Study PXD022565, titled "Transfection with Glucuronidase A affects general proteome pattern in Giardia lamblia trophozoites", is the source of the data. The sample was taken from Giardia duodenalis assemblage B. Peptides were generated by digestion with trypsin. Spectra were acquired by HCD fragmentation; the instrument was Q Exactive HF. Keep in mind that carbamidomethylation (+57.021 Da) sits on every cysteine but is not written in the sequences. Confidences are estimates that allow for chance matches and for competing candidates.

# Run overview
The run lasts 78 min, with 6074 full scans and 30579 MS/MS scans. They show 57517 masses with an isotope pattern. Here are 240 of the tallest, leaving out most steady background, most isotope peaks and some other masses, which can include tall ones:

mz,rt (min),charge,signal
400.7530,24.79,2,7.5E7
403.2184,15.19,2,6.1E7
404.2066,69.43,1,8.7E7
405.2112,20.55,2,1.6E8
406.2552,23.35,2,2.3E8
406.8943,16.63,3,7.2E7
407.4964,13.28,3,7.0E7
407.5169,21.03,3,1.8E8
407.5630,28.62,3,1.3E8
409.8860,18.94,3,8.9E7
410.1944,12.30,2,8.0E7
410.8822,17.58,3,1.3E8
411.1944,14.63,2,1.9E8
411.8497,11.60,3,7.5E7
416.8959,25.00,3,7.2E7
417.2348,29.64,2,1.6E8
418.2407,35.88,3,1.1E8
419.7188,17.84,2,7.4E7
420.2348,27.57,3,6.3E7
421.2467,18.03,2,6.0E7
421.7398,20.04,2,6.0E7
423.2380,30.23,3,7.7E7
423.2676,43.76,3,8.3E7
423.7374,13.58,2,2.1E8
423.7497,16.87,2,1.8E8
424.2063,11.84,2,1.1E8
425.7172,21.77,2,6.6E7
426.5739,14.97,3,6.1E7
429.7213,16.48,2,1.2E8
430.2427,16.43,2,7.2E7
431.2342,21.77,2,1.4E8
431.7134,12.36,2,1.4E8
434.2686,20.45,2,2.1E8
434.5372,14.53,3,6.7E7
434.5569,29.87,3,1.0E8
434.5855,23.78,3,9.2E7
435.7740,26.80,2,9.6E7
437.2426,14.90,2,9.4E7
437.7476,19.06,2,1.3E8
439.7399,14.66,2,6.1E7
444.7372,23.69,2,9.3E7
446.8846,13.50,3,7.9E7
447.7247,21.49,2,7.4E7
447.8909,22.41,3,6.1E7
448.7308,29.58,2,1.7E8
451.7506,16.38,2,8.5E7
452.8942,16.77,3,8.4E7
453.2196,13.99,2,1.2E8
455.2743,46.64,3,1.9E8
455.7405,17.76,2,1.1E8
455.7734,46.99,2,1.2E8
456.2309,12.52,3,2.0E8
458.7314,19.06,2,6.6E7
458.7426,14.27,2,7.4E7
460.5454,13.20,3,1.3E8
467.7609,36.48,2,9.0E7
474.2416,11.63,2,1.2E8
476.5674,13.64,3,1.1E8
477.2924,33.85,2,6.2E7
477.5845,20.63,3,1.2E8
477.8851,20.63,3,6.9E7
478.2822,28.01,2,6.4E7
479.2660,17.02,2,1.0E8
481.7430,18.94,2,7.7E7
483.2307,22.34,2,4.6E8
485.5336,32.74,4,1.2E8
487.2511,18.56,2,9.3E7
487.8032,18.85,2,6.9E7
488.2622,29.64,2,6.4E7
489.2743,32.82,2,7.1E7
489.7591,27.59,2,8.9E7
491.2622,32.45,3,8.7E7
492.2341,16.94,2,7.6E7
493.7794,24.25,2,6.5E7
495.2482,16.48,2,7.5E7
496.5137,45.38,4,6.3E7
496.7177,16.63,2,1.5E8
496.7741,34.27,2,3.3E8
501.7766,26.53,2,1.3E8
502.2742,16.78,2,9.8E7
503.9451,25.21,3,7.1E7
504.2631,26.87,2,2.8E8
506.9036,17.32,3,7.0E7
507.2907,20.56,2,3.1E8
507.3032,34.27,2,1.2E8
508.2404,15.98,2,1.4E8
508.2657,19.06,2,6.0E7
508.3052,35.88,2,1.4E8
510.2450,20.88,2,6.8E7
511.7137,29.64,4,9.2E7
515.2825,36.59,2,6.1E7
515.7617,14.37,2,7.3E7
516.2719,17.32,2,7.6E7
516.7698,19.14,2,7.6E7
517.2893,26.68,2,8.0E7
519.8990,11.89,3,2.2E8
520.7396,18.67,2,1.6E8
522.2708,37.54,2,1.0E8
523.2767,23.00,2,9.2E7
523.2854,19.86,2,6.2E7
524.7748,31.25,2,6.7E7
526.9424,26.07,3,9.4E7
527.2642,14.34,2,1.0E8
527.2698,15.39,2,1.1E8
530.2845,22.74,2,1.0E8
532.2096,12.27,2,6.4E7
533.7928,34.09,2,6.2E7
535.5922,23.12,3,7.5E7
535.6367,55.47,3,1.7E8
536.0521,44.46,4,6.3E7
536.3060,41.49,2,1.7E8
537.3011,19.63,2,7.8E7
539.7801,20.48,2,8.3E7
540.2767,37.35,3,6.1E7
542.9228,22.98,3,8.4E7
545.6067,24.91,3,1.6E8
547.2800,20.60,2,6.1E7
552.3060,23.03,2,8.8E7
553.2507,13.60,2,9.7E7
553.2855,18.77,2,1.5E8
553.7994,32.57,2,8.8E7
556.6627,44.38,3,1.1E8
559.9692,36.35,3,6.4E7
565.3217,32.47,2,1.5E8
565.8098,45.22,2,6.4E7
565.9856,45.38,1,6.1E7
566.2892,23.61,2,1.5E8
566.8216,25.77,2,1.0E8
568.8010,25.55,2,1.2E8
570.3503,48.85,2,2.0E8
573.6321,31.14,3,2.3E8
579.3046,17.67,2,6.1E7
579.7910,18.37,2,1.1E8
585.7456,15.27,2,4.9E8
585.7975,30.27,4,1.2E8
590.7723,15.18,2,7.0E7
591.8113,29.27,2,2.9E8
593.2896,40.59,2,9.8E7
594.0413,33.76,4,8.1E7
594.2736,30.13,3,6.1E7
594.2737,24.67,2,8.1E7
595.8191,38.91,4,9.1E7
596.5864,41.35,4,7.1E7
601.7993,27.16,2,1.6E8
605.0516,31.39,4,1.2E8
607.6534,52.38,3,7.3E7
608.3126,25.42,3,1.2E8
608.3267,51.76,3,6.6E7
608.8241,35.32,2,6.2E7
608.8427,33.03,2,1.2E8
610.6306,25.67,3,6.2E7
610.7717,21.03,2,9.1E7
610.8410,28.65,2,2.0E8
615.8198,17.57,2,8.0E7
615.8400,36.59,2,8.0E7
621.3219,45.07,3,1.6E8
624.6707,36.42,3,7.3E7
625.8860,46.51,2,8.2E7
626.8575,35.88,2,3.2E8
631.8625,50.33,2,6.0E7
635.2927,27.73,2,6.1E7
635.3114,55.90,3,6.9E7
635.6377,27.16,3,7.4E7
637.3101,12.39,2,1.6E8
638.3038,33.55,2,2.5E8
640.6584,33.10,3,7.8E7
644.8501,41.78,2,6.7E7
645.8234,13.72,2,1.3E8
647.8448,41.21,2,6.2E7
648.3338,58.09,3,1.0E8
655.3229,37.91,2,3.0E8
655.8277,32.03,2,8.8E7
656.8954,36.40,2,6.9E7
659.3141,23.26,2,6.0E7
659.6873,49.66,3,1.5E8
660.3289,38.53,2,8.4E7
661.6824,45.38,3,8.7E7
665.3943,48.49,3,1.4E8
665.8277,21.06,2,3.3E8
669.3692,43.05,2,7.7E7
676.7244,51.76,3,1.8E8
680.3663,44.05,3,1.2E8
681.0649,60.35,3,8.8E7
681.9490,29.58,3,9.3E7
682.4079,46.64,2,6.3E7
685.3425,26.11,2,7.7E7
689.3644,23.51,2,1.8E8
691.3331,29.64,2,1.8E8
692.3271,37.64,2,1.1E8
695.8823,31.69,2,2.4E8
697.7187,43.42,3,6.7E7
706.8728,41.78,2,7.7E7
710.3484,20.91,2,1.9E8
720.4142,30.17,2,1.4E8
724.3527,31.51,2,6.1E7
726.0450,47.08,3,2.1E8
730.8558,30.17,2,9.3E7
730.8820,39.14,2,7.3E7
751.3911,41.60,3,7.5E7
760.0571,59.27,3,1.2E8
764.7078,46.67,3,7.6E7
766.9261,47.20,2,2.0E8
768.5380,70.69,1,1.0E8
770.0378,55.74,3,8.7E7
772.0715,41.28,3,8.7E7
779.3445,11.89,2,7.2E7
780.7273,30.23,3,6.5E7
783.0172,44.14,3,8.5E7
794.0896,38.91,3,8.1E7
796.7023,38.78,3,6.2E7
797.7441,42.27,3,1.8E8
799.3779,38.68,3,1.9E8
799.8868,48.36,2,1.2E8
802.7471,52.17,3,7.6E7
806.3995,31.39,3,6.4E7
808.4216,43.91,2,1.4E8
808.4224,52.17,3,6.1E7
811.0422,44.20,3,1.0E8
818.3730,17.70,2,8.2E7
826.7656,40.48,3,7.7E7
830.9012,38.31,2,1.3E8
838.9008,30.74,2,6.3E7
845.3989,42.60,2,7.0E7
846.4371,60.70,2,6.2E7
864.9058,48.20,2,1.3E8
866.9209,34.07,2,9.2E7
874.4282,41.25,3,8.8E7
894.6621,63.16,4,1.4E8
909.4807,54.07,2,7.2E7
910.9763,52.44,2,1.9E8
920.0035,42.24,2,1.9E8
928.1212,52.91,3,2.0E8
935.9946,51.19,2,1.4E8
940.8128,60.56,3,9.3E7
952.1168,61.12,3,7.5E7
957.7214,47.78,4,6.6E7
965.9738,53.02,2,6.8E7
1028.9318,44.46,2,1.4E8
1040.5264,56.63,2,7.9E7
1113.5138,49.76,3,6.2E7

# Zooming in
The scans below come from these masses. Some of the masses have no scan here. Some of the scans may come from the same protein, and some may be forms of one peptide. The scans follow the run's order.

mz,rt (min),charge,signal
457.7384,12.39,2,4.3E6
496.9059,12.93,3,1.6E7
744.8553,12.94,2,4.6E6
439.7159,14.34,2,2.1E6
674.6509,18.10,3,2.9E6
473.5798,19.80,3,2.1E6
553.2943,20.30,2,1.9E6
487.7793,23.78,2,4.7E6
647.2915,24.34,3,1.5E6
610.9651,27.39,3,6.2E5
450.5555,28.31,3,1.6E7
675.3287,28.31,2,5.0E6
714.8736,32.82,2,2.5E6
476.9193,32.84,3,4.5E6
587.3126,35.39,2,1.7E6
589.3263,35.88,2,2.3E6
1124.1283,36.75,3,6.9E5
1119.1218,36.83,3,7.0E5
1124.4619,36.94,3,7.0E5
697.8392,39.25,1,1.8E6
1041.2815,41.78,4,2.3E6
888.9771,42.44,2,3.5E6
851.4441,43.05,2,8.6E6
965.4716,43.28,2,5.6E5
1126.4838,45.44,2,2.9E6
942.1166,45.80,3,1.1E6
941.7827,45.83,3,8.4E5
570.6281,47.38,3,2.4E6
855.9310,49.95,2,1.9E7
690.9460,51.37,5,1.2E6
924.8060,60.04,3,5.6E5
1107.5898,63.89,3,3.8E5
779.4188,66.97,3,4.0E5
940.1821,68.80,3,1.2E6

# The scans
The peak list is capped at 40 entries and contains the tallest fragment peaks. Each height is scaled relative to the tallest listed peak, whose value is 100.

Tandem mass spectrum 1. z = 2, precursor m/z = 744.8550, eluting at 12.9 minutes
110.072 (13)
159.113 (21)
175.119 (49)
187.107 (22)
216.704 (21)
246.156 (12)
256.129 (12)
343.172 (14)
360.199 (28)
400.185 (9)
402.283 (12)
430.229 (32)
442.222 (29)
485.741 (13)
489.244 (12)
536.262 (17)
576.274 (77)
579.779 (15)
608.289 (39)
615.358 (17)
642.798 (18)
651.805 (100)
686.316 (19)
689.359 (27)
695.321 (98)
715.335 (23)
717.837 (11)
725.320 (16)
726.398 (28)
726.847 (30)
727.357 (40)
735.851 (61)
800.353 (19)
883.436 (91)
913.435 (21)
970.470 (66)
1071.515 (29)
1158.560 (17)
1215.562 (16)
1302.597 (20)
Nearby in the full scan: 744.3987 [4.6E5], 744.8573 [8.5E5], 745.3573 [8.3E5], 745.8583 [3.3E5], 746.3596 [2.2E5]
Peak assignments: 175.119 is y1 | 246.156 is y2 | 360.199 is y3 | 489.244 is y4 | 576.274 is y5 | 689.359 is y6 | 883.436 is y8 | 442.222 is y8++ | 970.470 is y9 | 485.741 is y9++ | 1071.515 is y10 | 536.262 is y10++ | 1158.560 is y11 | 579.779 is y11++ | 1215.562 is y12 | 608.289 is y12++ | 1302.597 is y13 | 651.805 is y13++ | 695.321 is y14++ | 187.107 is b2 | 800.353 is b9 | 913.435 is b10 | 343.172 is y3-NH3 | 642.798 is y13-H2O++ | 686.316 is y14-H2O++ | 256.129 is b3-H2O | 400.185 is b5-H2O | 725.320 is b8-H2O | 159.113 is a2 | 735.851 is prec-H2O++ | 110.072 is imm(H)
Proposed peptide: VSSGSTSHGISENAR (high)

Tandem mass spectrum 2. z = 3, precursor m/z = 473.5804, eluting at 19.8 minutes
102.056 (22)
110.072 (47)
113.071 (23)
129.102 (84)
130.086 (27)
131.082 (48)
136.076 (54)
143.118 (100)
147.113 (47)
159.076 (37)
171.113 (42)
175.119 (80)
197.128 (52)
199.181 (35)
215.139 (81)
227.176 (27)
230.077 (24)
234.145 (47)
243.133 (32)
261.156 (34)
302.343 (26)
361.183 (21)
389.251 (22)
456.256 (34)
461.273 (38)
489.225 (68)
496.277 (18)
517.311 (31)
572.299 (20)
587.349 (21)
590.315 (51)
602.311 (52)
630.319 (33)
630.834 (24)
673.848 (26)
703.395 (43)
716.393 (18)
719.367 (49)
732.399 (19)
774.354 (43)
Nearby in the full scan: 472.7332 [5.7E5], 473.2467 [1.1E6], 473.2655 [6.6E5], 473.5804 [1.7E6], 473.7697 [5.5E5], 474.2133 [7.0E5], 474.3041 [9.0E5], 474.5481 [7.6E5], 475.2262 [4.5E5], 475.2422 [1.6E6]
Peak assignments: 147.113 is y1 | 234.145 is y2 | 496.277 is y4 | 732.399 is y6 | 673.848 is y12++ | 159.076 is b2 | 129.102 is y1-H2O | 130.086 is y1-NH3 | 131.082 is a2 | 110.072 is imm(H) | 136.076 is imm(Y)
Proposed peptide: ASGGYLHHVYVSK at M+1 (high)

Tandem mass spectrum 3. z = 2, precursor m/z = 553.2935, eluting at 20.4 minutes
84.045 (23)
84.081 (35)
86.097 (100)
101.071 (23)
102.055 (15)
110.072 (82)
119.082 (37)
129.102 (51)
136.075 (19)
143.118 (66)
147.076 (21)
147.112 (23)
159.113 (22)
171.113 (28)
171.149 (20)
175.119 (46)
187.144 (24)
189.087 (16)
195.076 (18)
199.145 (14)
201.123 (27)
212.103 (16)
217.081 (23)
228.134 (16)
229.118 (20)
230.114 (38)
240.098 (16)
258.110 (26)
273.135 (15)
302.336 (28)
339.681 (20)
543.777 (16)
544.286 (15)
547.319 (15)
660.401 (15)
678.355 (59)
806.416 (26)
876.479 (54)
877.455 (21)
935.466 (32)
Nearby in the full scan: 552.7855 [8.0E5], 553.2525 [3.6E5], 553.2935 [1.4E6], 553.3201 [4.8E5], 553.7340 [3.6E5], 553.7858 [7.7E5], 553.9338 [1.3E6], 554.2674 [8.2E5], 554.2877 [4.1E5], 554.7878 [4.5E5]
Peak assignments: 175.119 is y1 | 547.319 is y5 | 660.401 is y6 | 876.479 is y8 | 230.114 is b2 | 212.103 is b2-H2O | 544.286 is prec-H2O++ | 84.045 is imm(E-H2O) | 86.097 is imm(L/I) | 101.071 is imm(Q) | 102.055 is imm(E)
Proposed peptide: TQSEILTSAR (fairly high)

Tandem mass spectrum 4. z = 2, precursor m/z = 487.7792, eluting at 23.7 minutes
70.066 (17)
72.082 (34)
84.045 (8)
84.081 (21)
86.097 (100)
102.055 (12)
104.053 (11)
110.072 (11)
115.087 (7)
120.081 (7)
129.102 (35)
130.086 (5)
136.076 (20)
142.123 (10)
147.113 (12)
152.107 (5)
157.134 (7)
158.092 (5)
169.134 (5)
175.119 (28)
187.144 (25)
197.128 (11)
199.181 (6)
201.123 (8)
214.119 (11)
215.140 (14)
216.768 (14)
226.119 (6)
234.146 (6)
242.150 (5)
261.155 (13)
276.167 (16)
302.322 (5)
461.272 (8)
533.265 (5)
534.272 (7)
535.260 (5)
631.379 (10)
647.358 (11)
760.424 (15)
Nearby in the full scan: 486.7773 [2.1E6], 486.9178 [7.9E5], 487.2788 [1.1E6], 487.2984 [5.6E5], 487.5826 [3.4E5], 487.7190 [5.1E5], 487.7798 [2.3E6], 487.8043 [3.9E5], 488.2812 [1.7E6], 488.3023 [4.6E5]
Peak assignments: 147.113 is y1 | 261.155 is y2 | 461.272 is y4 | 631.379 is y6 | 760.424 is y7 | 215.140 is b2 | 129.102 is y1-H2O | 130.086 is y1-NH3 | 197.128 is b2-H2O | 187.144 is a2 | 84.045 is imm(E-H2O) | 84.081 is imm(K-NH3) | 86.097 is imm(L/I) | 102.055 is imm(E)
Proposed peptide: LTEGISINK (high)

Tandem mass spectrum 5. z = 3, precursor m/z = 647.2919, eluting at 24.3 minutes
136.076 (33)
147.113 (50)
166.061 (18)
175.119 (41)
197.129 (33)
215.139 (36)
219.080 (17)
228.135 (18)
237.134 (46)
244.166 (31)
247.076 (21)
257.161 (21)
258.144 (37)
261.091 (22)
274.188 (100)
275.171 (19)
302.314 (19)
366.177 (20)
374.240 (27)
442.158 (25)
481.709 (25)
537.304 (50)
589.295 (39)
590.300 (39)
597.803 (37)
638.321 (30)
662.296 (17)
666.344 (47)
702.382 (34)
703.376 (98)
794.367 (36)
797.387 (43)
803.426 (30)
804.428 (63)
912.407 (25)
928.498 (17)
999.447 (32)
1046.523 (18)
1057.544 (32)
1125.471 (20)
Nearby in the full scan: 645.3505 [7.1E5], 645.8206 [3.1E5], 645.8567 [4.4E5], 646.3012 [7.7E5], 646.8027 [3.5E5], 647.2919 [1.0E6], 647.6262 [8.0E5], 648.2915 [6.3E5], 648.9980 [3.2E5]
Peak assignments: 147.113 is y1 | 275.171 is y2 | 374.240 is y3 | 537.304 is y4 | 666.344 is y5 | 797.387 is y6 | 912.407 is y7 | 999.447 is y8 | 257.161 is y2-H2O | 258.144 is y2-NH3 | 794.367 is b7-H2O | 1125.471 is b10-H2O | 215.139 is a2 | 442.158 is internal PNDD | 136.076 is imm(Y)
Proposed peptide: EIKPNDDESDMEYVQK (high)

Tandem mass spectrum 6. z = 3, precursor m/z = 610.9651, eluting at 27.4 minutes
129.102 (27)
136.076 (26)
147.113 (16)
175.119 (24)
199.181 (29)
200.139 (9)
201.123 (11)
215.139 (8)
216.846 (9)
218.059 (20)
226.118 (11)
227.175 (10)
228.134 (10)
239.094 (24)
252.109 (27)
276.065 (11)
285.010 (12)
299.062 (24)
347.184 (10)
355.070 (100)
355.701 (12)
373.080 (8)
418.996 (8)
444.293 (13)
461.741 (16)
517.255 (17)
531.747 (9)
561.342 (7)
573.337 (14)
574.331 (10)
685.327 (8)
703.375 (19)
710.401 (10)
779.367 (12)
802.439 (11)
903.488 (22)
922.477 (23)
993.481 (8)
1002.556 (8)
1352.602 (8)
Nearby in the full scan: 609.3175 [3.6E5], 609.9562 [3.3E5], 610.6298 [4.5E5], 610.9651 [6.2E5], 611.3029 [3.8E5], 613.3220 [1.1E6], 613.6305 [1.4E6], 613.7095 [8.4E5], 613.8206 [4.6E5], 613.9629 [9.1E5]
Peak assignments: 175.119 is y1 | 444.293 is y4 | 573.337 is y5 | 710.401 is y6 | 355.701 is y6++ | 922.477 is y8 | 461.741 is y8++ | 1352.602 is y12 | 252.109 is b2 | 779.367 is b7 | 517.255 is y9-H2O++ | 347.184 is b3-H2O
Proposed peptide: HNLIDADEPDHEAVVR at M+1 (fairly high)
From: Alpha-11 giardin (QR46_2509, A0A132NUX2)

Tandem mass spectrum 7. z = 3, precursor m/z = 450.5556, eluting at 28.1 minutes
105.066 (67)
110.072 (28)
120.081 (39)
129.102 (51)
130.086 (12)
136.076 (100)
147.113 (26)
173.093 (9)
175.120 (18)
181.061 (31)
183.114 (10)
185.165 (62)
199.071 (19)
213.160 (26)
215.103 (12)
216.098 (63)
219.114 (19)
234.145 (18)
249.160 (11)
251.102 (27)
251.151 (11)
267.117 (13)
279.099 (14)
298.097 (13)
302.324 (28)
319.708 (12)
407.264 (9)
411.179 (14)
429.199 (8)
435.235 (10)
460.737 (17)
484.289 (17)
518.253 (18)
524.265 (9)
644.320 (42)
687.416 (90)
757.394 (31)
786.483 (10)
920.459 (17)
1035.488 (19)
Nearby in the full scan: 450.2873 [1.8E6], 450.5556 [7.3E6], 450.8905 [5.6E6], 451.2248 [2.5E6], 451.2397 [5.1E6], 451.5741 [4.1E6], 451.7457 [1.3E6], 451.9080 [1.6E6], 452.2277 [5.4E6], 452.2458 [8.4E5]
Peak assignments: 147.113 is y1 | 234.145 is y2 | 484.289 is y4 | 644.320 is y5 | 757.394 is y6 | 920.459 is y7 | 460.737 is y7++ | 1035.488 is y8 | 518.253 is y8++ | 216.098 is b2 | 129.102 is y1-H2O | 130.086 is y1-NH3 | 199.071 is b2-NH3 | 215.103 is internal VD | 251.102 is internal DY-CO | 251.151 is internal HL | 279.099 is internal DY | 298.097 is internal CH | 411.179 is internal LCH | 524.265 is internal LCHL | 110.072 is imm(H) | 136.076 is imm(Y)
Proposed peptide: SQVDYLCHLSK (high)
From: LSU ribosomal protein L30E (QR46_4426, A0A132NNE0)

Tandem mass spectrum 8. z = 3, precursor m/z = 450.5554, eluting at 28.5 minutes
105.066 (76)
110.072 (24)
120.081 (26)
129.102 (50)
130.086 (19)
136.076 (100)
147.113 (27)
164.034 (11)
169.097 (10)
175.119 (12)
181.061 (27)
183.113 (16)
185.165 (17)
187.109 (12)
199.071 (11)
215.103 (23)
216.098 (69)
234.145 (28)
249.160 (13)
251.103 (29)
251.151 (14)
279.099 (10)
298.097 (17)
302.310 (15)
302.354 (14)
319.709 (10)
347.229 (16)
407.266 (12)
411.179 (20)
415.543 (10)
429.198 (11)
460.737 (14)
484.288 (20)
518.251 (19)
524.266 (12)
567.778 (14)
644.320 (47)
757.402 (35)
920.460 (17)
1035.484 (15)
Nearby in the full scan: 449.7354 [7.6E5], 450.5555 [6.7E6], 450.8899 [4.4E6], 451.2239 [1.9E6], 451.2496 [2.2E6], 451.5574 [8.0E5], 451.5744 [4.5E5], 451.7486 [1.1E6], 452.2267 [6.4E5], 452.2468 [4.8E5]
The same precursor as scan 7 and at about the same time. The peaks in common include scan 7's y1, y2, y4, y5, y6, y7, y7++ and y8++.
Peak assignments: 147.113 is y1 | 234.145 is y2 | 347.229 is y3 | 484.288 is y4 | 644.320 is y5 | 757.402 is y6 | 920.460 is y7 | 460.737 is y7++ | 518.251 is y8++ | 216.098 is b2 | 129.102 is y1-H2O | 130.086 is y1-NH3 | 199.071 is b2-NH3 | 187.109 is internal VD-CO | 215.103 is internal VD | 251.103 is internal DY-CO | 251.151 is internal HL | 279.099 is internal DY | 298.097 is internal CH | 411.179 is internal LCH | 524.266 is internal LCHL | 110.072 is imm(H) | 136.076 is imm(Y)
Proposed peptide: SQVDYLCHLSK (high)
From: LSU ribosomal protein L30E (QR46_4426, A0A132NNE0)

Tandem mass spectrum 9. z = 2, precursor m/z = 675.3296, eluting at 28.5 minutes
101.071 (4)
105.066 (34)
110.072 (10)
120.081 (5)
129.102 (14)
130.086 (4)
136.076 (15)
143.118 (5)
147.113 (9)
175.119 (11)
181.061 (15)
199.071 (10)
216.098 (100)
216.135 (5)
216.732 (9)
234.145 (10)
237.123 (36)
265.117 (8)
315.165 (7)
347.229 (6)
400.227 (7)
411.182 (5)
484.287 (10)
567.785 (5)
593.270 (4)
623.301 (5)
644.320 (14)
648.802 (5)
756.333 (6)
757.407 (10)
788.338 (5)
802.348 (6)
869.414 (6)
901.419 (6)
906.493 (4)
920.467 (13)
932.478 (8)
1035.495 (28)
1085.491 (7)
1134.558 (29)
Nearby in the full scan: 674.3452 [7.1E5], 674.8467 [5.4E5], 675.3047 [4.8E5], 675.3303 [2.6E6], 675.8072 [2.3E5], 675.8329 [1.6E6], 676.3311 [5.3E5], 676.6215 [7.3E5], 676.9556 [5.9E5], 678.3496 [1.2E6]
Same neutral mass as scan 8, at another charge and at about the same time. The peaks in common include that scan's b2, y1, y2, y3, y4, y5, y6 and y7.
Peak assignments: 147.113 is y1 | 234.145 is y2 | 347.229 is y3 | 484.287 is y4 | 644.320 is y5 | 757.407 is y6 | 920.467 is y7 | 1035.495 is y8 | 1134.558 is y9 | 567.785 is y9++ | 216.098 is b2 | 315.165 is b3 | 129.102 is y1-H2O | 130.086 is y1-NH3 | 216.135 is y2-H2O | 623.301 is y10-NH3++ | 199.071 is b2-NH3 | 593.270 is b10-H2O++ | 411.182 is internal LCH | 101.071 is imm(Q) | 110.072 is imm(H) | 136.076 is imm(Y)
Proposed peptide: SQVDYLCHLSK (high)
From: LSU ribosomal protein L30E (QR46_4426, A0A132NNE0)

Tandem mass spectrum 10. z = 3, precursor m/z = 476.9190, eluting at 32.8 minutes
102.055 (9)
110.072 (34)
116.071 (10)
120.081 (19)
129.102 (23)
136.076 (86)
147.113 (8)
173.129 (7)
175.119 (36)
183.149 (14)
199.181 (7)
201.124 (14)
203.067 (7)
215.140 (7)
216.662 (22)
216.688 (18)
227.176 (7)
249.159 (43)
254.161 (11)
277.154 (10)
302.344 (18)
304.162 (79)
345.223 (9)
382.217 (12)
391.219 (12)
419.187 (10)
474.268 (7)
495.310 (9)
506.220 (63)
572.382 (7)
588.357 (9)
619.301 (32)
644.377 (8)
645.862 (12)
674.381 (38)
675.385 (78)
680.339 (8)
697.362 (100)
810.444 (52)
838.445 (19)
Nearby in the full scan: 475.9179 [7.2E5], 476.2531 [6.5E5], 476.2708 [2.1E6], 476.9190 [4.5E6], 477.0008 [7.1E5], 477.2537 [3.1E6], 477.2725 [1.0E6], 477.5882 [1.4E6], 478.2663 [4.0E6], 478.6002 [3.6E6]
Peak assignments: 175.119 is y1 | 304.162 is y2 | 419.187 is y3 | 506.220 is y4 | 619.301 is y5 | 254.161 is b2 | 382.217 is b3 | 697.362 is b6 | 810.444 is b7 | 680.339 is b6-NH3 | 173.129 is internal IS-CO | 199.181 is internal LL-CO | 201.124 is internal IS | 203.067 is internal SD | 227.176 is internal LL | 102.055 is imm(E)
Proposed peptide: RPQISDLLSDER (high)

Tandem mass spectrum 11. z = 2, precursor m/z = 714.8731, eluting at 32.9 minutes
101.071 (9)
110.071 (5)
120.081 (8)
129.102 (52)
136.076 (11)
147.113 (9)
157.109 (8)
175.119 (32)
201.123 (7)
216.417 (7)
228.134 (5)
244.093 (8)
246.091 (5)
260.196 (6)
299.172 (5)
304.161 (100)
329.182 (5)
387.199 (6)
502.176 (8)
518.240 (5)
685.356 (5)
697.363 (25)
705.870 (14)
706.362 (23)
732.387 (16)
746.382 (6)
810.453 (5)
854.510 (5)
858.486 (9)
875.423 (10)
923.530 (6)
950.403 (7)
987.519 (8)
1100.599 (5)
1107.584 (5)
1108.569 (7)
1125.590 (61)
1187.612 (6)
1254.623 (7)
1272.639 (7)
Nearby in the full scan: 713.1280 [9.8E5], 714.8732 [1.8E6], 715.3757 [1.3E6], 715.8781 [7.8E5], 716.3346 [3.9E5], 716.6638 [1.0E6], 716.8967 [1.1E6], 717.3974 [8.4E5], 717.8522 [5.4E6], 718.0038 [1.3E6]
Same neutral mass as scan 10, at another charge and at about the same time. The peaks in common include that scan's b6, b7, y1 and y2.
Peak assignments: 175.119 is y1 | 304.161 is y2 | 732.387 is y6 | 1272.639 is y11 | 697.363 is b6 | 810.453 is b7 | 923.530 is b8 | 1125.590 is b10 | 1254.623 is b11 | 157.109 is y1-H2O | 1107.584 is b10-H2O | 1108.569 is b10-NH3 | 705.870 is prec-H2O++ | 706.362 is prec-NH3++ | 201.123 is internal IS | 329.182 is internal QIS | 101.071 is imm(Q)
Proposed peptide: RPQISDLLSDER (high)

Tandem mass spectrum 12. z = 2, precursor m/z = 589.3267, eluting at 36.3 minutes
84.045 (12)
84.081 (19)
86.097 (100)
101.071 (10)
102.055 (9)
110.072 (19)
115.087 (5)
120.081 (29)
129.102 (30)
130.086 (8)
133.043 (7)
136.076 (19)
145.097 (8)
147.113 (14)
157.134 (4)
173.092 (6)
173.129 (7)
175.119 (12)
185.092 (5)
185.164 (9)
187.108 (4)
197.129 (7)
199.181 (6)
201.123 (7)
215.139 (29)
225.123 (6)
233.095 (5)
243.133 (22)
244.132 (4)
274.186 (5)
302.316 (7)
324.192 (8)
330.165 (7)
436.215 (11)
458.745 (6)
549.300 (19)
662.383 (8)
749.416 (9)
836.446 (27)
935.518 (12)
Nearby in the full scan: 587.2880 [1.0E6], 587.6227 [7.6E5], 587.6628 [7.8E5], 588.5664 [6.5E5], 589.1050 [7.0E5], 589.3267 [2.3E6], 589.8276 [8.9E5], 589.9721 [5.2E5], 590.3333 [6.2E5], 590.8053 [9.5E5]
Peak assignments: 175.119 is y1 | 436.215 is y4 | 549.300 is y5 | 662.383 is y6 | 749.416 is y7 | 836.446 is y8 | 935.518 is y9 | 243.133 is b2 | 225.123 is b2-H2O | 324.192 is b3-H2O | 102.055 is a1 | 215.139 is a2 | 173.129 is internal SI-CO | 187.108 is internal VS | 201.123 is internal SI | 84.045 is imm(E-H2O) | 86.097 is imm(L/I)
Proposed peptide: ELVSSILSSSR (high)

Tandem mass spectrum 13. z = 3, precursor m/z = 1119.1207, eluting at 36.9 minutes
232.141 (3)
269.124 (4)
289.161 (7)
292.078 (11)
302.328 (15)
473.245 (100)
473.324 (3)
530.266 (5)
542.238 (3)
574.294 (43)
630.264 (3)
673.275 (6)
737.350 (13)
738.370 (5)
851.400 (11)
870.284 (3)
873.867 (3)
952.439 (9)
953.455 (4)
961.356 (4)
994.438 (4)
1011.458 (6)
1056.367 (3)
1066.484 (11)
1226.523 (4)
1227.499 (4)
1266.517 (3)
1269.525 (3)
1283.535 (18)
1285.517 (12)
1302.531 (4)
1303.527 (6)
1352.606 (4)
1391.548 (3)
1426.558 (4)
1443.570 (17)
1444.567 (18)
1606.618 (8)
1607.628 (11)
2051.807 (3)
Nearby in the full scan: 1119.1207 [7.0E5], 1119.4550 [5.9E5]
Peak assignments: 232.141 is y2 | 289.161 is y3 | 473.245 is y5 | 574.294 is y6 | 737.350 is y7 | 851.400 is y8 | 952.439 is y9 | 1066.484 is y10 | 1226.523 is y11 | 1283.535 is y12 | 1443.570 is y13 | 1606.618 is y14 | 292.078 is b2 | 673.275 is b6 | 961.356 is b8 | 1302.531 is b11 | 1266.517 is y12-NH3 | 1426.558 is y13-NH3 | 1285.517 is b11-NH3 | 2051.807 is b17-H2O | 269.124 is internal PNG | 542.238 is internal PNGLC | 1303.527 is b11 isotope | 1444.567 is y13 isotope | 1607.628 is y14 isotope
Proposed peptide: MCPNGLCQQNVSGNWYCGCNTNYTPSGGR at M+3 (fairly high); MCPNGLCQQNVSGN(deam)WYCGCNTNYTPSGGR at M+2 (very low)

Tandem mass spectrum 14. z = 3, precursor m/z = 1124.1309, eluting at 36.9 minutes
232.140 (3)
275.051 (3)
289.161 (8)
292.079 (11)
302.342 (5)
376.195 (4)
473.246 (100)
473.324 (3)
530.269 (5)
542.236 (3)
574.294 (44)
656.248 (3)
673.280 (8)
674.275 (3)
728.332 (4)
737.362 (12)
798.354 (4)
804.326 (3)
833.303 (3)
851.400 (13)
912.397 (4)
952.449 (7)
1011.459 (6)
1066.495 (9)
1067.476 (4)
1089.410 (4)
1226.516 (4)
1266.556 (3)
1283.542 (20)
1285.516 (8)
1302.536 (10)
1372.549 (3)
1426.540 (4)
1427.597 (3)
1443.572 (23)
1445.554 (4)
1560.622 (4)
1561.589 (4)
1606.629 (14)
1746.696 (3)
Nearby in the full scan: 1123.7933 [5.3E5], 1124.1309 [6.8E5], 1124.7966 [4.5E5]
Peak assignments: 232.140 is y2 | 289.161 is y3 | 376.195 is y4 | 473.246 is y5 | 574.294 is y6 | 737.362 is y7 | 851.400 is y8 | 952.449 is y9 | 1066.495 is y10 | 1226.516 is y11 | 1283.542 is y12 | 1443.572 is y13 | 1606.629 is y14 | 292.079 is b2 | 673.280 is b6 | 833.303 is b7 | 1089.410 is b9 | 1302.536 is b11 | 1560.622 is b14 | 1426.540 is y13-NH3 | 656.248 is b6-NH3 | 1285.516 is b11-NH3 | 1372.549 is b12-NH3 | 542.236 is internal PNGLC
Proposed peptide: MCPNGLCQQNVSGNW(ox)YCGCNTNYTPSGGR at M+2 (fairly high)

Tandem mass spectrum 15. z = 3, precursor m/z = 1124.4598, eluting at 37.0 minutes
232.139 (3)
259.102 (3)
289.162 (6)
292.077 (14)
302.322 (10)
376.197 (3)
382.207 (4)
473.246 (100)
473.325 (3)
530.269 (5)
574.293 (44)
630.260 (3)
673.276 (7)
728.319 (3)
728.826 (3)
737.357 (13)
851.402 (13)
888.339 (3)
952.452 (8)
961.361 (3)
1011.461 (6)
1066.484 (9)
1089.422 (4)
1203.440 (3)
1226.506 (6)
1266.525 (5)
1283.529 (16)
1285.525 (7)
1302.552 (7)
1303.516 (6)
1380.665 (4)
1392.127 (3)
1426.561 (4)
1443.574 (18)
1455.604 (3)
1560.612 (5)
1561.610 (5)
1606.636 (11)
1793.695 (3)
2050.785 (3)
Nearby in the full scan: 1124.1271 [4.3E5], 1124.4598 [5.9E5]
Peak assignments: 232.139 is y2 | 289.162 is y3 | 376.197 is y4 | 473.246 is y5 | 574.293 is y6 | 737.357 is y7 | 851.402 is y8 | 952.452 is y9 | 1066.484 is y10 | 1226.506 is y11 | 1283.529 is y12 | 1443.574 is y13 | 1606.636 is y14 | 292.077 is b2 | 673.276 is b6 | 961.361 is b8 | 1089.422 is b9 | 1302.552 is b11 | 1560.612 is b14 | 1266.525 is y12-NH3 | 1426.561 is y13-NH3 | 1285.525 is b11-NH3 | 259.102 is internal SGN | 382.207 is internal PNGL | 1561.610 is b14 isotope
Proposed peptide: MCPNGLCQQNVSGNW(ox)YCGCNTNYTPSGGR at M+3 (high)

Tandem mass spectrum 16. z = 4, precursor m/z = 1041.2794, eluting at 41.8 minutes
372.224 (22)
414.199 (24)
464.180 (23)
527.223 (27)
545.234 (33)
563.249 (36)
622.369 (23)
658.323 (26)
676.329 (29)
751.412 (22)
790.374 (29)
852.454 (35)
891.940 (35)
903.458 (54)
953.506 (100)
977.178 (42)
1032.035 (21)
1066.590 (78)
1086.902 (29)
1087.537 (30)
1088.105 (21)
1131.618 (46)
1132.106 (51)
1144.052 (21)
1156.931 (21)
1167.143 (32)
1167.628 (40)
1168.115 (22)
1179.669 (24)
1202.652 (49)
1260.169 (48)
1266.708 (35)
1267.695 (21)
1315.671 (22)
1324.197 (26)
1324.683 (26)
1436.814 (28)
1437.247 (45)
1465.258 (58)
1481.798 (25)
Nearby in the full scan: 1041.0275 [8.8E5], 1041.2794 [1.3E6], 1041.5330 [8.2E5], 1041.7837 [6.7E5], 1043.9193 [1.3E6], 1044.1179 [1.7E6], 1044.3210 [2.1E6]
Peak assignments: 372.224 is y3 | 622.369 is y5 | 751.412 is y6 | 852.454 is y7 | 953.506 is y8 | 1066.590 is y9 | 1179.669 is y10 | 1266.708 is y11 | 1481.798 is y13 | 1088.105 is y20++ | 1131.618 is y21++ | 1167.143 is y22++ | 1202.652 is y23++ | 1260.169 is y24++ | 1324.197 is y25++ | 1465.258 is y28++ | 977.178 is y28+++ | 1086.902 is y31+++ | 563.249 is b6 | 676.329 is b7 | 790.374 is b8 | 903.458 is b9 | 1315.671 is y25-NH3++ | 414.199 is b5-H2O | 545.234 is b6-H2O | 658.323 is b7-H2O
Proposed peptide: VASSSMININSQGPQQDAASGGRPINVSQSLLTTEHLQPK at M+1 (fairly high); VASSSMININ(deam)SQGPQQDAASGGRPINVSQSLLTTEHLQPK (very low)

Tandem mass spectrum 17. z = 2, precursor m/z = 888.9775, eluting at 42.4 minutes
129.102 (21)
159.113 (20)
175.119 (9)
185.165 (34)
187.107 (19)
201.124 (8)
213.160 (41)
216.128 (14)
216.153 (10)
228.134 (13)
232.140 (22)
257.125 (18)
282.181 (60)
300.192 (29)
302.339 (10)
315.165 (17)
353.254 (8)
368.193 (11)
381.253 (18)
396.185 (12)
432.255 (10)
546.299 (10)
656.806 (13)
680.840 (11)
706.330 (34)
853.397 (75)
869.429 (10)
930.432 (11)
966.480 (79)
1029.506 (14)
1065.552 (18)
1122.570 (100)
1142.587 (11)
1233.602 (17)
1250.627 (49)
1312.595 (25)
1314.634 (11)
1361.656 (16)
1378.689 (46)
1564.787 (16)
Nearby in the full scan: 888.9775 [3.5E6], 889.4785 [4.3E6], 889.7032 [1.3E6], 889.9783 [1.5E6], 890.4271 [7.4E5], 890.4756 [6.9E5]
Peak assignments: 175.119 is y1 | 232.140 is y2 | 432.255 is y4 | 546.299 is y5 | 706.330 is y6 | 853.397 is y7 | 966.480 is y8 | 1065.552 is y9 | 1122.570 is y10 | 1250.627 is y11 | 1378.689 is y12 | 1564.787 is y14 | 213.160 is b2 | 300.192 is b3 | 1233.602 is y11-NH3 | 1361.656 is y12-NH3 | 680.840 is y12-H2O++ | 282.181 is b3-H2O | 381.253 is b4-H2O | 185.165 is a2 | 159.113 is internal SV-CO | 187.107 is internal SV | 201.124 is internal LS | 228.134 is internal VQ | 257.125 is internal QQ | 315.165 is internal SVQ
Proposed peptide: VLSVQQGVIFCNSIGR (high)

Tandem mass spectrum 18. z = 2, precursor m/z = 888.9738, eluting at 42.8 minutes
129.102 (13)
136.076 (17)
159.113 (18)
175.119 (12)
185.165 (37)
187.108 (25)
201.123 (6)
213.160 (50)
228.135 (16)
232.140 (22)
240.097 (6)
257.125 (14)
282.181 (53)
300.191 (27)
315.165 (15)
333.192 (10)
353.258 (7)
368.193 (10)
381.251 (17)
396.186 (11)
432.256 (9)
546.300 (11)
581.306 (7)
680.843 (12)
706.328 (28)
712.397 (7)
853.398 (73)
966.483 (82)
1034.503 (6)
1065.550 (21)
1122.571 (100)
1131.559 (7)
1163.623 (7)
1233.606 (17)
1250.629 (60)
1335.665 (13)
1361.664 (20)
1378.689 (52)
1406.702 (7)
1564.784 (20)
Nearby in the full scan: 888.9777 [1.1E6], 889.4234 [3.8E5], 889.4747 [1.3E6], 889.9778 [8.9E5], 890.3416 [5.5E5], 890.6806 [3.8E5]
Same precursor as scan 17 and at about the same time. The peaks in common include that scan's y6, y7, y8, y9, y10, y11, y12 and y14.
Peak assignments: 175.119 is y1 | 232.140 is y2 | 432.256 is y4 | 546.300 is y5 | 706.328 is y6 | 853.398 is y7 | 966.483 is y8 | 1065.550 is y9 | 1122.571 is y10 | 1250.629 is y11 | 1378.689 is y12 | 1564.784 is y14 | 213.160 is b2 | 300.191 is b3 | 712.397 is b7 | 1233.606 is y11-NH3 | 1361.664 is y12-NH3 | 680.843 is y12-H2O++ | 282.181 is b3-H2O | 381.251 is b4-H2O | 185.165 is a2 | 159.113 is internal SV-CO | 187.108 is internal SV | 201.123 is internal LS | 228.135 is internal VQ | 257.125 is internal QQ | 315.165 is internal SVQ
Proposed peptide: VLSVQQGVIFCNSIGR (high)

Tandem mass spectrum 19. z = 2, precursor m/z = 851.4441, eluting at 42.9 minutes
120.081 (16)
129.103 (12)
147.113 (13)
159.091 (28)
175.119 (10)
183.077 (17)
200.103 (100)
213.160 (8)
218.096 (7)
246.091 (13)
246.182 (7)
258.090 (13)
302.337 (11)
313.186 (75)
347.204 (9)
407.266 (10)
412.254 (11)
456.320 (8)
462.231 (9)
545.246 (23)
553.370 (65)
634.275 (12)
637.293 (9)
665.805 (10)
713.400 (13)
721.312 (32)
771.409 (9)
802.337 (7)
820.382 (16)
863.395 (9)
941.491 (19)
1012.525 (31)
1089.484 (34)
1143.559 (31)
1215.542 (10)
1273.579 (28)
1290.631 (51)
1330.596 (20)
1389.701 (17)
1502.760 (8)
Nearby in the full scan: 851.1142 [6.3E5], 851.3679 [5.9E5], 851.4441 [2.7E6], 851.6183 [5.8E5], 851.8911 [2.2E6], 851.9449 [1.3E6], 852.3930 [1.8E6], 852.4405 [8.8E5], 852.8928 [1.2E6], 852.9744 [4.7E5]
Peak assignments: 147.113 is y1 | 246.182 is y2 | 456.320 is y4 | 553.370 is y5 | 713.400 is y6 | 941.491 is y8 | 1012.525 is y9 | 1143.559 is y10 | 1290.631 is y11 | 1389.701 is y12 | 200.103 is b2 | 313.186 is b3 | 412.254 is b4 | 129.103 is y1-H2O | 183.077 is b2-NH3 | 213.160 is internal LV | 258.090 is internal CP | 407.266 is internal PPLV | 120.081 is imm(F)
Proposed peptide: AQLVFMANNCPPLVK (high)
From: LSU ribosomal protein L30E (QR46_4426, A0A132NNE0)
Another precursor seems to contribute: VSWGPSPEDMDDIVR (2+), giving 175.119 is y1 | 863.395 is y7 | 1089.484 is y9 | 1273.579 is y11 | 1330.596 is y12

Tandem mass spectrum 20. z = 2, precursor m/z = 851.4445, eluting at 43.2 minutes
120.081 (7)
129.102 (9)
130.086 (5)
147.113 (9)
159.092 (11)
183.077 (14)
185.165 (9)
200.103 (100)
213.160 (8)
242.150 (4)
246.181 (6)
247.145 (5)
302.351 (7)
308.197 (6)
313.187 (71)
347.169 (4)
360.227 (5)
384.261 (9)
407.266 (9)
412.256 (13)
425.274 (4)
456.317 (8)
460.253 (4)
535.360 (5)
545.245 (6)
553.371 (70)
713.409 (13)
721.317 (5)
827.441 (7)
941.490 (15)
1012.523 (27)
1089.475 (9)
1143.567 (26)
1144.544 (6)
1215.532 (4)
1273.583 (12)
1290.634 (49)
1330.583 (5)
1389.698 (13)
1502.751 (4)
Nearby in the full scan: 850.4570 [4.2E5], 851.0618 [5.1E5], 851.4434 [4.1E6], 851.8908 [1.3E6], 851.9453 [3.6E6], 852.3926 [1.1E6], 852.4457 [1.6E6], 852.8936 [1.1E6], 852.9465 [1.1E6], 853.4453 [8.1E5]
The same precursor as scan 19 and at about the same time. The peaks in common include that scan's y2, y4, y5, y8, y9, y10, y11 and y12.
Peak assignments: 147.113 is y1 | 246.181 is y2 | 456.317 is y4 | 553.371 is y5 | 827.441 is y7 | 941.490 is y8 | 1012.523 is y9 | 1143.567 is y10 | 1290.634 is y11 | 1389.698 is y12 | 200.103 is b2 | 313.187 is b3 | 412.256 is b4 | 129.102 is y1-H2O | 130.086 is y1-NH3 | 183.077 is b2-NH3 | 384.261 is a4 | 185.165 is internal LV-CO | 213.160 is internal LV | 242.150 is internal QL | 247.145 is internal VF | 308.197 is internal PPL | 360.227 is internal LVF | 407.266 is internal PPLV | 120.081 is imm(F)
Proposed peptide: AQLVFMANNCPPLVK (high)
From: LSU ribosomal protein L30E (QR46_4426, A0A132NNE0)

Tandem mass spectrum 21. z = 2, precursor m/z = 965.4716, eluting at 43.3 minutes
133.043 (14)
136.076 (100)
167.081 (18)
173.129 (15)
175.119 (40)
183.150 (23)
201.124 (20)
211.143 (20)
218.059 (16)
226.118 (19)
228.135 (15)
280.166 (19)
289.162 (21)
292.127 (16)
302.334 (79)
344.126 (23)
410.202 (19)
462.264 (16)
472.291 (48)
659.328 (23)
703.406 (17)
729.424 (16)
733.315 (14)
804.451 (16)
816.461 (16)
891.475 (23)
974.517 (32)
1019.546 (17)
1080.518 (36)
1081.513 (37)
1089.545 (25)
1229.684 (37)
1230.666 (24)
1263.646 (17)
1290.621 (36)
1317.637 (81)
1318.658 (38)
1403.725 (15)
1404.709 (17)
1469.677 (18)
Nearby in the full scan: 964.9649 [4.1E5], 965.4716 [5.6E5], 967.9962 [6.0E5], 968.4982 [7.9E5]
Peak assignments: 175.119 is y1 | 289.162 is y2 | 733.315 is y6 | 1080.518 is y9 | 201.124 is b2 | 1081.513 is b9 | 173.129 is a2 | 133.043 is imm(C(cam))
Proposed peptide: SLLEMCLPHLTNNDNR at M+3 (low)

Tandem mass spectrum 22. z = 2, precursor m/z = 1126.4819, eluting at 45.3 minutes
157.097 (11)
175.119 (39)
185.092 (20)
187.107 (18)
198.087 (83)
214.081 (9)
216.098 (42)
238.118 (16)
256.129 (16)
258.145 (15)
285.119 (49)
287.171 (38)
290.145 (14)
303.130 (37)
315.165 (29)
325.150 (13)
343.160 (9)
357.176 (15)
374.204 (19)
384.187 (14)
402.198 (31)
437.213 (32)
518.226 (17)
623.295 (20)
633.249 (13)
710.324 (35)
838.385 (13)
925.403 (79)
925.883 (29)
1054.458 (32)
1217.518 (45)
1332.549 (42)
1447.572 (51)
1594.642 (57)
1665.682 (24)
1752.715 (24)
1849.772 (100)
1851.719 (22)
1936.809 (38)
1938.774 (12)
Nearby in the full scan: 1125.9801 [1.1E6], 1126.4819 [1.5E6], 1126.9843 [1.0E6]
Peak assignments: -
Proposed peptide: unassigned
Part of the spectrum fits: GSAVSPSAFDDYESQSWFDR (2+), giving 175.119 is y1 | 216.098 is b3 | 290.145 is y2 | 315.165 is b4 | 402.198 is b5 | 437.213 is y3 | 623.295 is y4 | 710.324 is y5 | 838.385 is y6 | 1054.458 is y8 | 1217.518 is y9 | 1332.549 is y10 | 1447.572 is y11 | 1594.642 is y12 | 1665.682 is y13 | 1752.715 is y14 | 1849.772 is y15 | 1936.809 is y16

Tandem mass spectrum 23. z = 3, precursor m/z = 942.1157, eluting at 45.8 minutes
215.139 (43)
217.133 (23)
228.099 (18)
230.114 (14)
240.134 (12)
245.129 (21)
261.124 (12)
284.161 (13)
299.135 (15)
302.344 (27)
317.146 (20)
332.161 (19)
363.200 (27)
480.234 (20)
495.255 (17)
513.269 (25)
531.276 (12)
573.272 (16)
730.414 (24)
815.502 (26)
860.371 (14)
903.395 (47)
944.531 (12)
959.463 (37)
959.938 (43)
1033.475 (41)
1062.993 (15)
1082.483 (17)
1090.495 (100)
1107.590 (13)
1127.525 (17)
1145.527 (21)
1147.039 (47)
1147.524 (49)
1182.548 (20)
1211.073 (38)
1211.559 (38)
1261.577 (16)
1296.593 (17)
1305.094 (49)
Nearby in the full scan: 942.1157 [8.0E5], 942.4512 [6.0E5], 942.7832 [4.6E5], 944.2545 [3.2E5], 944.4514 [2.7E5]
Peak assignments: 363.200 is y3 | 959.463 is y8 | 480.234 is y8++ | 1145.527 is y10 | 573.272 is y10++ | 903.395 is y16++ | 959.938 is y17++ | 1033.475 is y18++ | 1090.495 is y19++ | 1147.039 is y20++ | 1182.548 is y21++ | 1211.073 is y22++ | 1261.577 is y23++ | 1305.094 is y24++ | 215.139 is b2 | 531.276 is b6 | 245.129 is y2-NH3 | 1127.525 is y10-H2O | 1296.593 is y24-NH3++ | 284.161 is b3-H2O | 513.269 is b6-H2O | 230.114 is internal TGA | 317.146 is internal STGA
Proposed peptide: TLSTGAINFLSNVNMDADNPNRDTSR at M+1 (fairly high)

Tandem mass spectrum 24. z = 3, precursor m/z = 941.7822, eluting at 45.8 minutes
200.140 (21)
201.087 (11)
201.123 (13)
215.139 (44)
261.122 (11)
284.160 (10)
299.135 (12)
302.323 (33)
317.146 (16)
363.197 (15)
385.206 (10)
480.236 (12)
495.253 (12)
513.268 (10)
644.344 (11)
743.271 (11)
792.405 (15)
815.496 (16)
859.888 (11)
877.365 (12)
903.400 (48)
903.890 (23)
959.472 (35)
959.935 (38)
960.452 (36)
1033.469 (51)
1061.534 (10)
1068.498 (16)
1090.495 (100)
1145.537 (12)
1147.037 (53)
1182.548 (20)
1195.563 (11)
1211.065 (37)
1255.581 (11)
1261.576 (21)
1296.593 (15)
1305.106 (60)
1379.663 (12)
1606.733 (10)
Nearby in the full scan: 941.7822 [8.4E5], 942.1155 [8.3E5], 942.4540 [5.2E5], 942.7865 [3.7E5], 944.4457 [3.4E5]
Peak assignments: 363.197 is y3 | 959.472 is y8 | 480.236 is y8++ | 1145.537 is y10 | 859.888 is y15++ | 903.400 is y16++ | 959.935 is y17++ | 1033.469 is y18++ | 1090.495 is y19++ | 1147.037 is y20++ | 1182.548 is y21++ | 1211.065 is y22++ | 1261.576 is y23++ | 1305.106 is y24++ | 215.139 is b2 | 1296.593 is y24-NH3++ | 284.160 is b3-H2O | 385.206 is b4-H2O | 513.268 is b6-H2O | 201.123 is internal LS | 317.146 is internal STGA
Proposed peptide: TLSTGAINFLSNVNMDADNPNRDTSR (high)

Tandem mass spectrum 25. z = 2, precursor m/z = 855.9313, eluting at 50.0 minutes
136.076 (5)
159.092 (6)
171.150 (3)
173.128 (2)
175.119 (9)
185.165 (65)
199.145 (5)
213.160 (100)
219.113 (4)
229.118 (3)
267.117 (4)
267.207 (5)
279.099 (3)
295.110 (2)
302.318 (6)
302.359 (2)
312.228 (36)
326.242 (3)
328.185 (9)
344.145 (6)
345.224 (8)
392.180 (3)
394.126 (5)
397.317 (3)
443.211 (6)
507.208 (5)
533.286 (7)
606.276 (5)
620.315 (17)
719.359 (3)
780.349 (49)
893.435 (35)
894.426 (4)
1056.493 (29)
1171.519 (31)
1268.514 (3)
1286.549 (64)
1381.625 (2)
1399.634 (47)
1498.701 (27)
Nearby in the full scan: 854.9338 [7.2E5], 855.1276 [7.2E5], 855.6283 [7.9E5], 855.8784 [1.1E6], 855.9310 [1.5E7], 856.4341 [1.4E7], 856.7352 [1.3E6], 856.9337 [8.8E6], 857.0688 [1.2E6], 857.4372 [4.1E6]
Peak assignments: 175.119 is y1 | 345.224 is y3 | 533.286 is y5 | 620.315 is y6 | 780.349 is y7 | 893.435 is y8 | 1056.493 is y9 | 1171.519 is y10 | 1286.549 is y11 | 1399.634 is y12 | 1498.701 is y13 | 213.160 is b2 | 312.228 is b3 | 1381.625 is y12-H2O | 185.165 is a2 | 171.150 is internal VV-CO | 199.145 is internal VV | 229.118 is internal LD | 279.099 is internal DY | 328.185 is internal VLD | 344.145 is internal LDD | 392.180 is internal DYI | 394.126 is internal DDY | 443.211 is internal VLDD | 507.208 is internal LDDY | 136.076 is imm(Y)
Proposed peptide: LVVLDDYICSGMGLR (high)

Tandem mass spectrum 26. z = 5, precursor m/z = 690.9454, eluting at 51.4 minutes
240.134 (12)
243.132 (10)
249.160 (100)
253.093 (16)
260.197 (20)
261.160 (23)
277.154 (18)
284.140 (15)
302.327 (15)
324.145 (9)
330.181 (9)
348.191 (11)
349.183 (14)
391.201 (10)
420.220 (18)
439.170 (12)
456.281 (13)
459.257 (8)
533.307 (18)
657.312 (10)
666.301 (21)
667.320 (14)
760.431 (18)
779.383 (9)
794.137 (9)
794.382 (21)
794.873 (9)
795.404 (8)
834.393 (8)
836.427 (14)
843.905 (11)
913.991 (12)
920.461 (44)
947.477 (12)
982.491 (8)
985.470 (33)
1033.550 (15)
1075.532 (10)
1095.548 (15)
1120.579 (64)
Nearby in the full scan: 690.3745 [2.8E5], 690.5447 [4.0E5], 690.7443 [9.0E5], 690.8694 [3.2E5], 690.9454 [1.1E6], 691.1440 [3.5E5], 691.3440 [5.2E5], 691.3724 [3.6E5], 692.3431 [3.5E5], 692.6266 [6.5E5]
Peak assignments: -
Proposed peptide: no confident match

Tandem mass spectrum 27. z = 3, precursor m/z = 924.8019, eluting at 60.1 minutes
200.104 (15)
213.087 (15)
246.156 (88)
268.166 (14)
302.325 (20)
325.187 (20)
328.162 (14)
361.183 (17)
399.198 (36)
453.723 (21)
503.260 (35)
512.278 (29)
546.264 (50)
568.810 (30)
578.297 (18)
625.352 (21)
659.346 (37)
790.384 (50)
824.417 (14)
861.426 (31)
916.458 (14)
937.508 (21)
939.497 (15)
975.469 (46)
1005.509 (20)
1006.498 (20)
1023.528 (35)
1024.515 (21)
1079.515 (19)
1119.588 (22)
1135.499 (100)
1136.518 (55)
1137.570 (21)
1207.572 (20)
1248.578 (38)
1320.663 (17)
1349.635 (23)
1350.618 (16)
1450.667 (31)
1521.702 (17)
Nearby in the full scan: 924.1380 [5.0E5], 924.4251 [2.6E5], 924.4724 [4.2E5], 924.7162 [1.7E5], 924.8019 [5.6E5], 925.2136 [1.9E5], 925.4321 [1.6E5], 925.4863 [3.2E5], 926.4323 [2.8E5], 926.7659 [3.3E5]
Peak assignments: 246.156 is y2 | 361.183 is y3 | 546.264 is y5 | 659.346 is y6 | 790.384 is y7 | 861.426 is y8 | 975.469 is y9 | 1135.499 is y10 | 1248.578 is y11 | 1349.635 is y12 | 1450.667 is y13 | 1521.702 is y14 | 200.104 is b2 | 1023.528 is b10 | 578.297 is b6-NH3 | 1005.509 is b10-H2O | 1006.498 is b10-NH3 | 1119.588 is b11-NH3 | 325.187 is internal PLN
Proposed peptide: QAPLNANQSVIIATTLCNAMLNADAR at M+2 (fairly high)

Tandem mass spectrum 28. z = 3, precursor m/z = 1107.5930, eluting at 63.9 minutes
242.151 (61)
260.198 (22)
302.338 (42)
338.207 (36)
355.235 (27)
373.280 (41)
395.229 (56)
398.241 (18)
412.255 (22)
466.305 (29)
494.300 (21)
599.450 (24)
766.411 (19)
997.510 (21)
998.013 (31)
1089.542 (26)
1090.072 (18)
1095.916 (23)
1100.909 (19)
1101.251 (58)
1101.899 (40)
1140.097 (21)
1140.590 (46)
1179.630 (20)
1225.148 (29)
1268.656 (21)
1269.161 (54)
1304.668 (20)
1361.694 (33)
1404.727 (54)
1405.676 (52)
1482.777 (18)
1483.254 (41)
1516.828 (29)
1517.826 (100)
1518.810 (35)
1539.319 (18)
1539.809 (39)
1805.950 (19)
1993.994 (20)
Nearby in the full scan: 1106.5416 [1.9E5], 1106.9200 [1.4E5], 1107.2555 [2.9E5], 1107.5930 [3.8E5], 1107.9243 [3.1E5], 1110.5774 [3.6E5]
Peak assignments: -
Proposed peptide: not identified

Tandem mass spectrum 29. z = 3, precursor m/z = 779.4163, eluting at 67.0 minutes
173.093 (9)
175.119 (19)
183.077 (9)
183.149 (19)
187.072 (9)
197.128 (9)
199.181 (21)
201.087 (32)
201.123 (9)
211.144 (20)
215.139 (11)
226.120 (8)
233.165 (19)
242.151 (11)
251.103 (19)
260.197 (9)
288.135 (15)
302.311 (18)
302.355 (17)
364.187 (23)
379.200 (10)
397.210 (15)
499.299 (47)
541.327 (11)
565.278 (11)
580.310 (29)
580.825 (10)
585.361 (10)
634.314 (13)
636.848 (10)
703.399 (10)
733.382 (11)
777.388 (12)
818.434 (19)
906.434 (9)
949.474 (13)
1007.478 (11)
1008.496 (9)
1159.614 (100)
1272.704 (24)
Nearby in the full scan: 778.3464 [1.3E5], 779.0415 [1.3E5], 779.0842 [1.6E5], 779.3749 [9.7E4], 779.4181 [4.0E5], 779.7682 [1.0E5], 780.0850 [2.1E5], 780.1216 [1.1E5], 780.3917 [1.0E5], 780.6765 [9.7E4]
Peak assignments: 175.119 is y1 | 703.399 is y6 | 818.434 is y7 | 949.474 is y8 | 1159.614 is y10 | 580.310 is y10++ | 1272.704 is y11 | 636.848 is y11++ | 201.087 is b2 | 183.077 is b2-H2O | 397.210 is b4-H2O | 173.093 is a2 | 183.149 is internal LP-CO | 197.128 is internal LT-H2O | 201.123 is internal SI | 211.144 is internal LP | 215.139 is internal LT | 251.103 is internal SY | 288.135 is internal TW | 364.187 is internal SYI
Proposed peptide: EALTWVSYILPLMDESIAKR at M+1 (fairly high)
From: Putative cytosolic protein (QR46_3759, A0A132NQA7)

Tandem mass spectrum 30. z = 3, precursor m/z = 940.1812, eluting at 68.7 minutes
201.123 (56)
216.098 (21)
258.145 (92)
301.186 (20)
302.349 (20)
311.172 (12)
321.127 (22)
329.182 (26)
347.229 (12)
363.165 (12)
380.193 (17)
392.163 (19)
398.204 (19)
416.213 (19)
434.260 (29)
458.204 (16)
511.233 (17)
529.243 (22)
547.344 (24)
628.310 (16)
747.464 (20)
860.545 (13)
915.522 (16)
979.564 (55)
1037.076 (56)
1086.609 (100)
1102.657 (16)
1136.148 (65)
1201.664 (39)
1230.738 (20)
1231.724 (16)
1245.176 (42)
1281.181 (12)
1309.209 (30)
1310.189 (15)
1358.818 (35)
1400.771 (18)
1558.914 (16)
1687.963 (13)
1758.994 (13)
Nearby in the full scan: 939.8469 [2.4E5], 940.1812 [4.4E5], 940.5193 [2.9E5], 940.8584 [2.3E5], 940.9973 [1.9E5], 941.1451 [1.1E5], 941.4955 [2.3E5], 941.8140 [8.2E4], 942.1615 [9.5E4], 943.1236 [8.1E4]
Peak assignments: 347.229 is y3 | 434.260 is y4 | 547.344 is y5 | 747.464 is y7 | 860.545 is y8 | 1102.657 is y10 | 1230.738 is y11 | 1358.818 is y12 | 1687.963 is y15 | 1758.994 is y16 | 915.522 is y17++ | 979.564 is y19++ | 1037.076 is y20++ | 1086.609 is y21++ | 1136.148 is y22++ | 1201.664 is y23++ | 1245.176 is y24++ | 1309.209 is y26++ | 201.123 is b2 | 258.145 is b3 | 329.182 is b4 | 416.213 is b5 | 311.172 is b4-H2O | 398.204 is b5-H2O | 529.243 is b6-H2O | 628.310 is b7-H2O | 301.186 is a4 | 216.098 is internal GAS
Proposed peptide: SLGASMVVDGAAAETVKQELLTVISSLK at M+1 (high)

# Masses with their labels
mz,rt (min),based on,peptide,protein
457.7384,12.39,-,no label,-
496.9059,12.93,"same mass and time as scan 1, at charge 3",VSSGSTSHGISENAR,-
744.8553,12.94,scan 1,VSSGSTSHGISENAR,-
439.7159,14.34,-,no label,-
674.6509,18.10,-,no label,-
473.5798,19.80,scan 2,ASGGYLHHVYVSK at M+1,-
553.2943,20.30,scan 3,TQSEILTSAR,-
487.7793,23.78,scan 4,LTEGISINK,-
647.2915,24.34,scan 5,EIKPNDDESDMEYVQK,-
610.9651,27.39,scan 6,HNLIDADEPDHEAVVR at M+1,Alpha-11 giardin (A0A132NUX2)
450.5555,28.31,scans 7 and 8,SQVDYLCHLSK,LSU ribosomal protein L30E (A0A132NNE0)
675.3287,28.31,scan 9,SQVDYLCHLSK,LSU ribosomal protein L30E (A0A132NNE0)
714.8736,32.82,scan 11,RPQISDLLSDER,-
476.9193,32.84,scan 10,RPQISDLLSDER,-
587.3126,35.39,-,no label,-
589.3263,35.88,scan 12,ELVSSILSSSR,-
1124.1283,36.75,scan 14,MCPNGLCQQNVSGNW(ox)YCGCNTNYTPSGGR at M+2,-
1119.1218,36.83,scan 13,MCPNGLCQQNVSGNWYCGCNTNYTPSGGR at M+3,-
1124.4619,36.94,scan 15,MCPNGLCQQNVSGNW(ox)YCGCNTNYTPSGGR at M+3,-
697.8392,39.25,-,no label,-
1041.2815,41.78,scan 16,VASSSMININSQGPQQDAASGGRPINVSQSLLTTEHLQPK at M+1,-
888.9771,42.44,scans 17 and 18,VLSVQQGVIFCNSIGR,-
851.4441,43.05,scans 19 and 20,AQLVFMANNCPPLVK,LSU ribosomal protein L30E (A0A132NNE0)
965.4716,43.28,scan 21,SLLEMCLPHLTNNDNR at M+3 (uncertain),-
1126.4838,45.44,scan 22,no label,-
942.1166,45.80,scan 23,TLSTGAINFLSNVNMDADNPNRDTSR at M+1,-
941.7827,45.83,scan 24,TLSTGAINFLSNVNMDADNPNRDTSR,-
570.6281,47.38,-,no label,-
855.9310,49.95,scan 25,LVVLDDYICSGMGLR,-
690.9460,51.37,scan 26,no label,-
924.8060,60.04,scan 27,QAPLNANQSVIIATTLCNAMLNADAR at M+2,-
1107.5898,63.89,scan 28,no label,-
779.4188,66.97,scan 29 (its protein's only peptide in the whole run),EALTWVSYILPLMDESIAKR at M+1,Putative cytosolic protein (A0A132NQA7) (rests on one peptide)
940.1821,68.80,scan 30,SLGASMVVDGAAAETVKQELLTVISSLK at M+1,-

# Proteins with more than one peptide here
- Scans 7, 8, 9, 19 and 20: 2 peptides of LSU ribosomal protein L30E (QR46_4426, A0A132NNE0). These scans cover residues 43-68 of its 109 residues.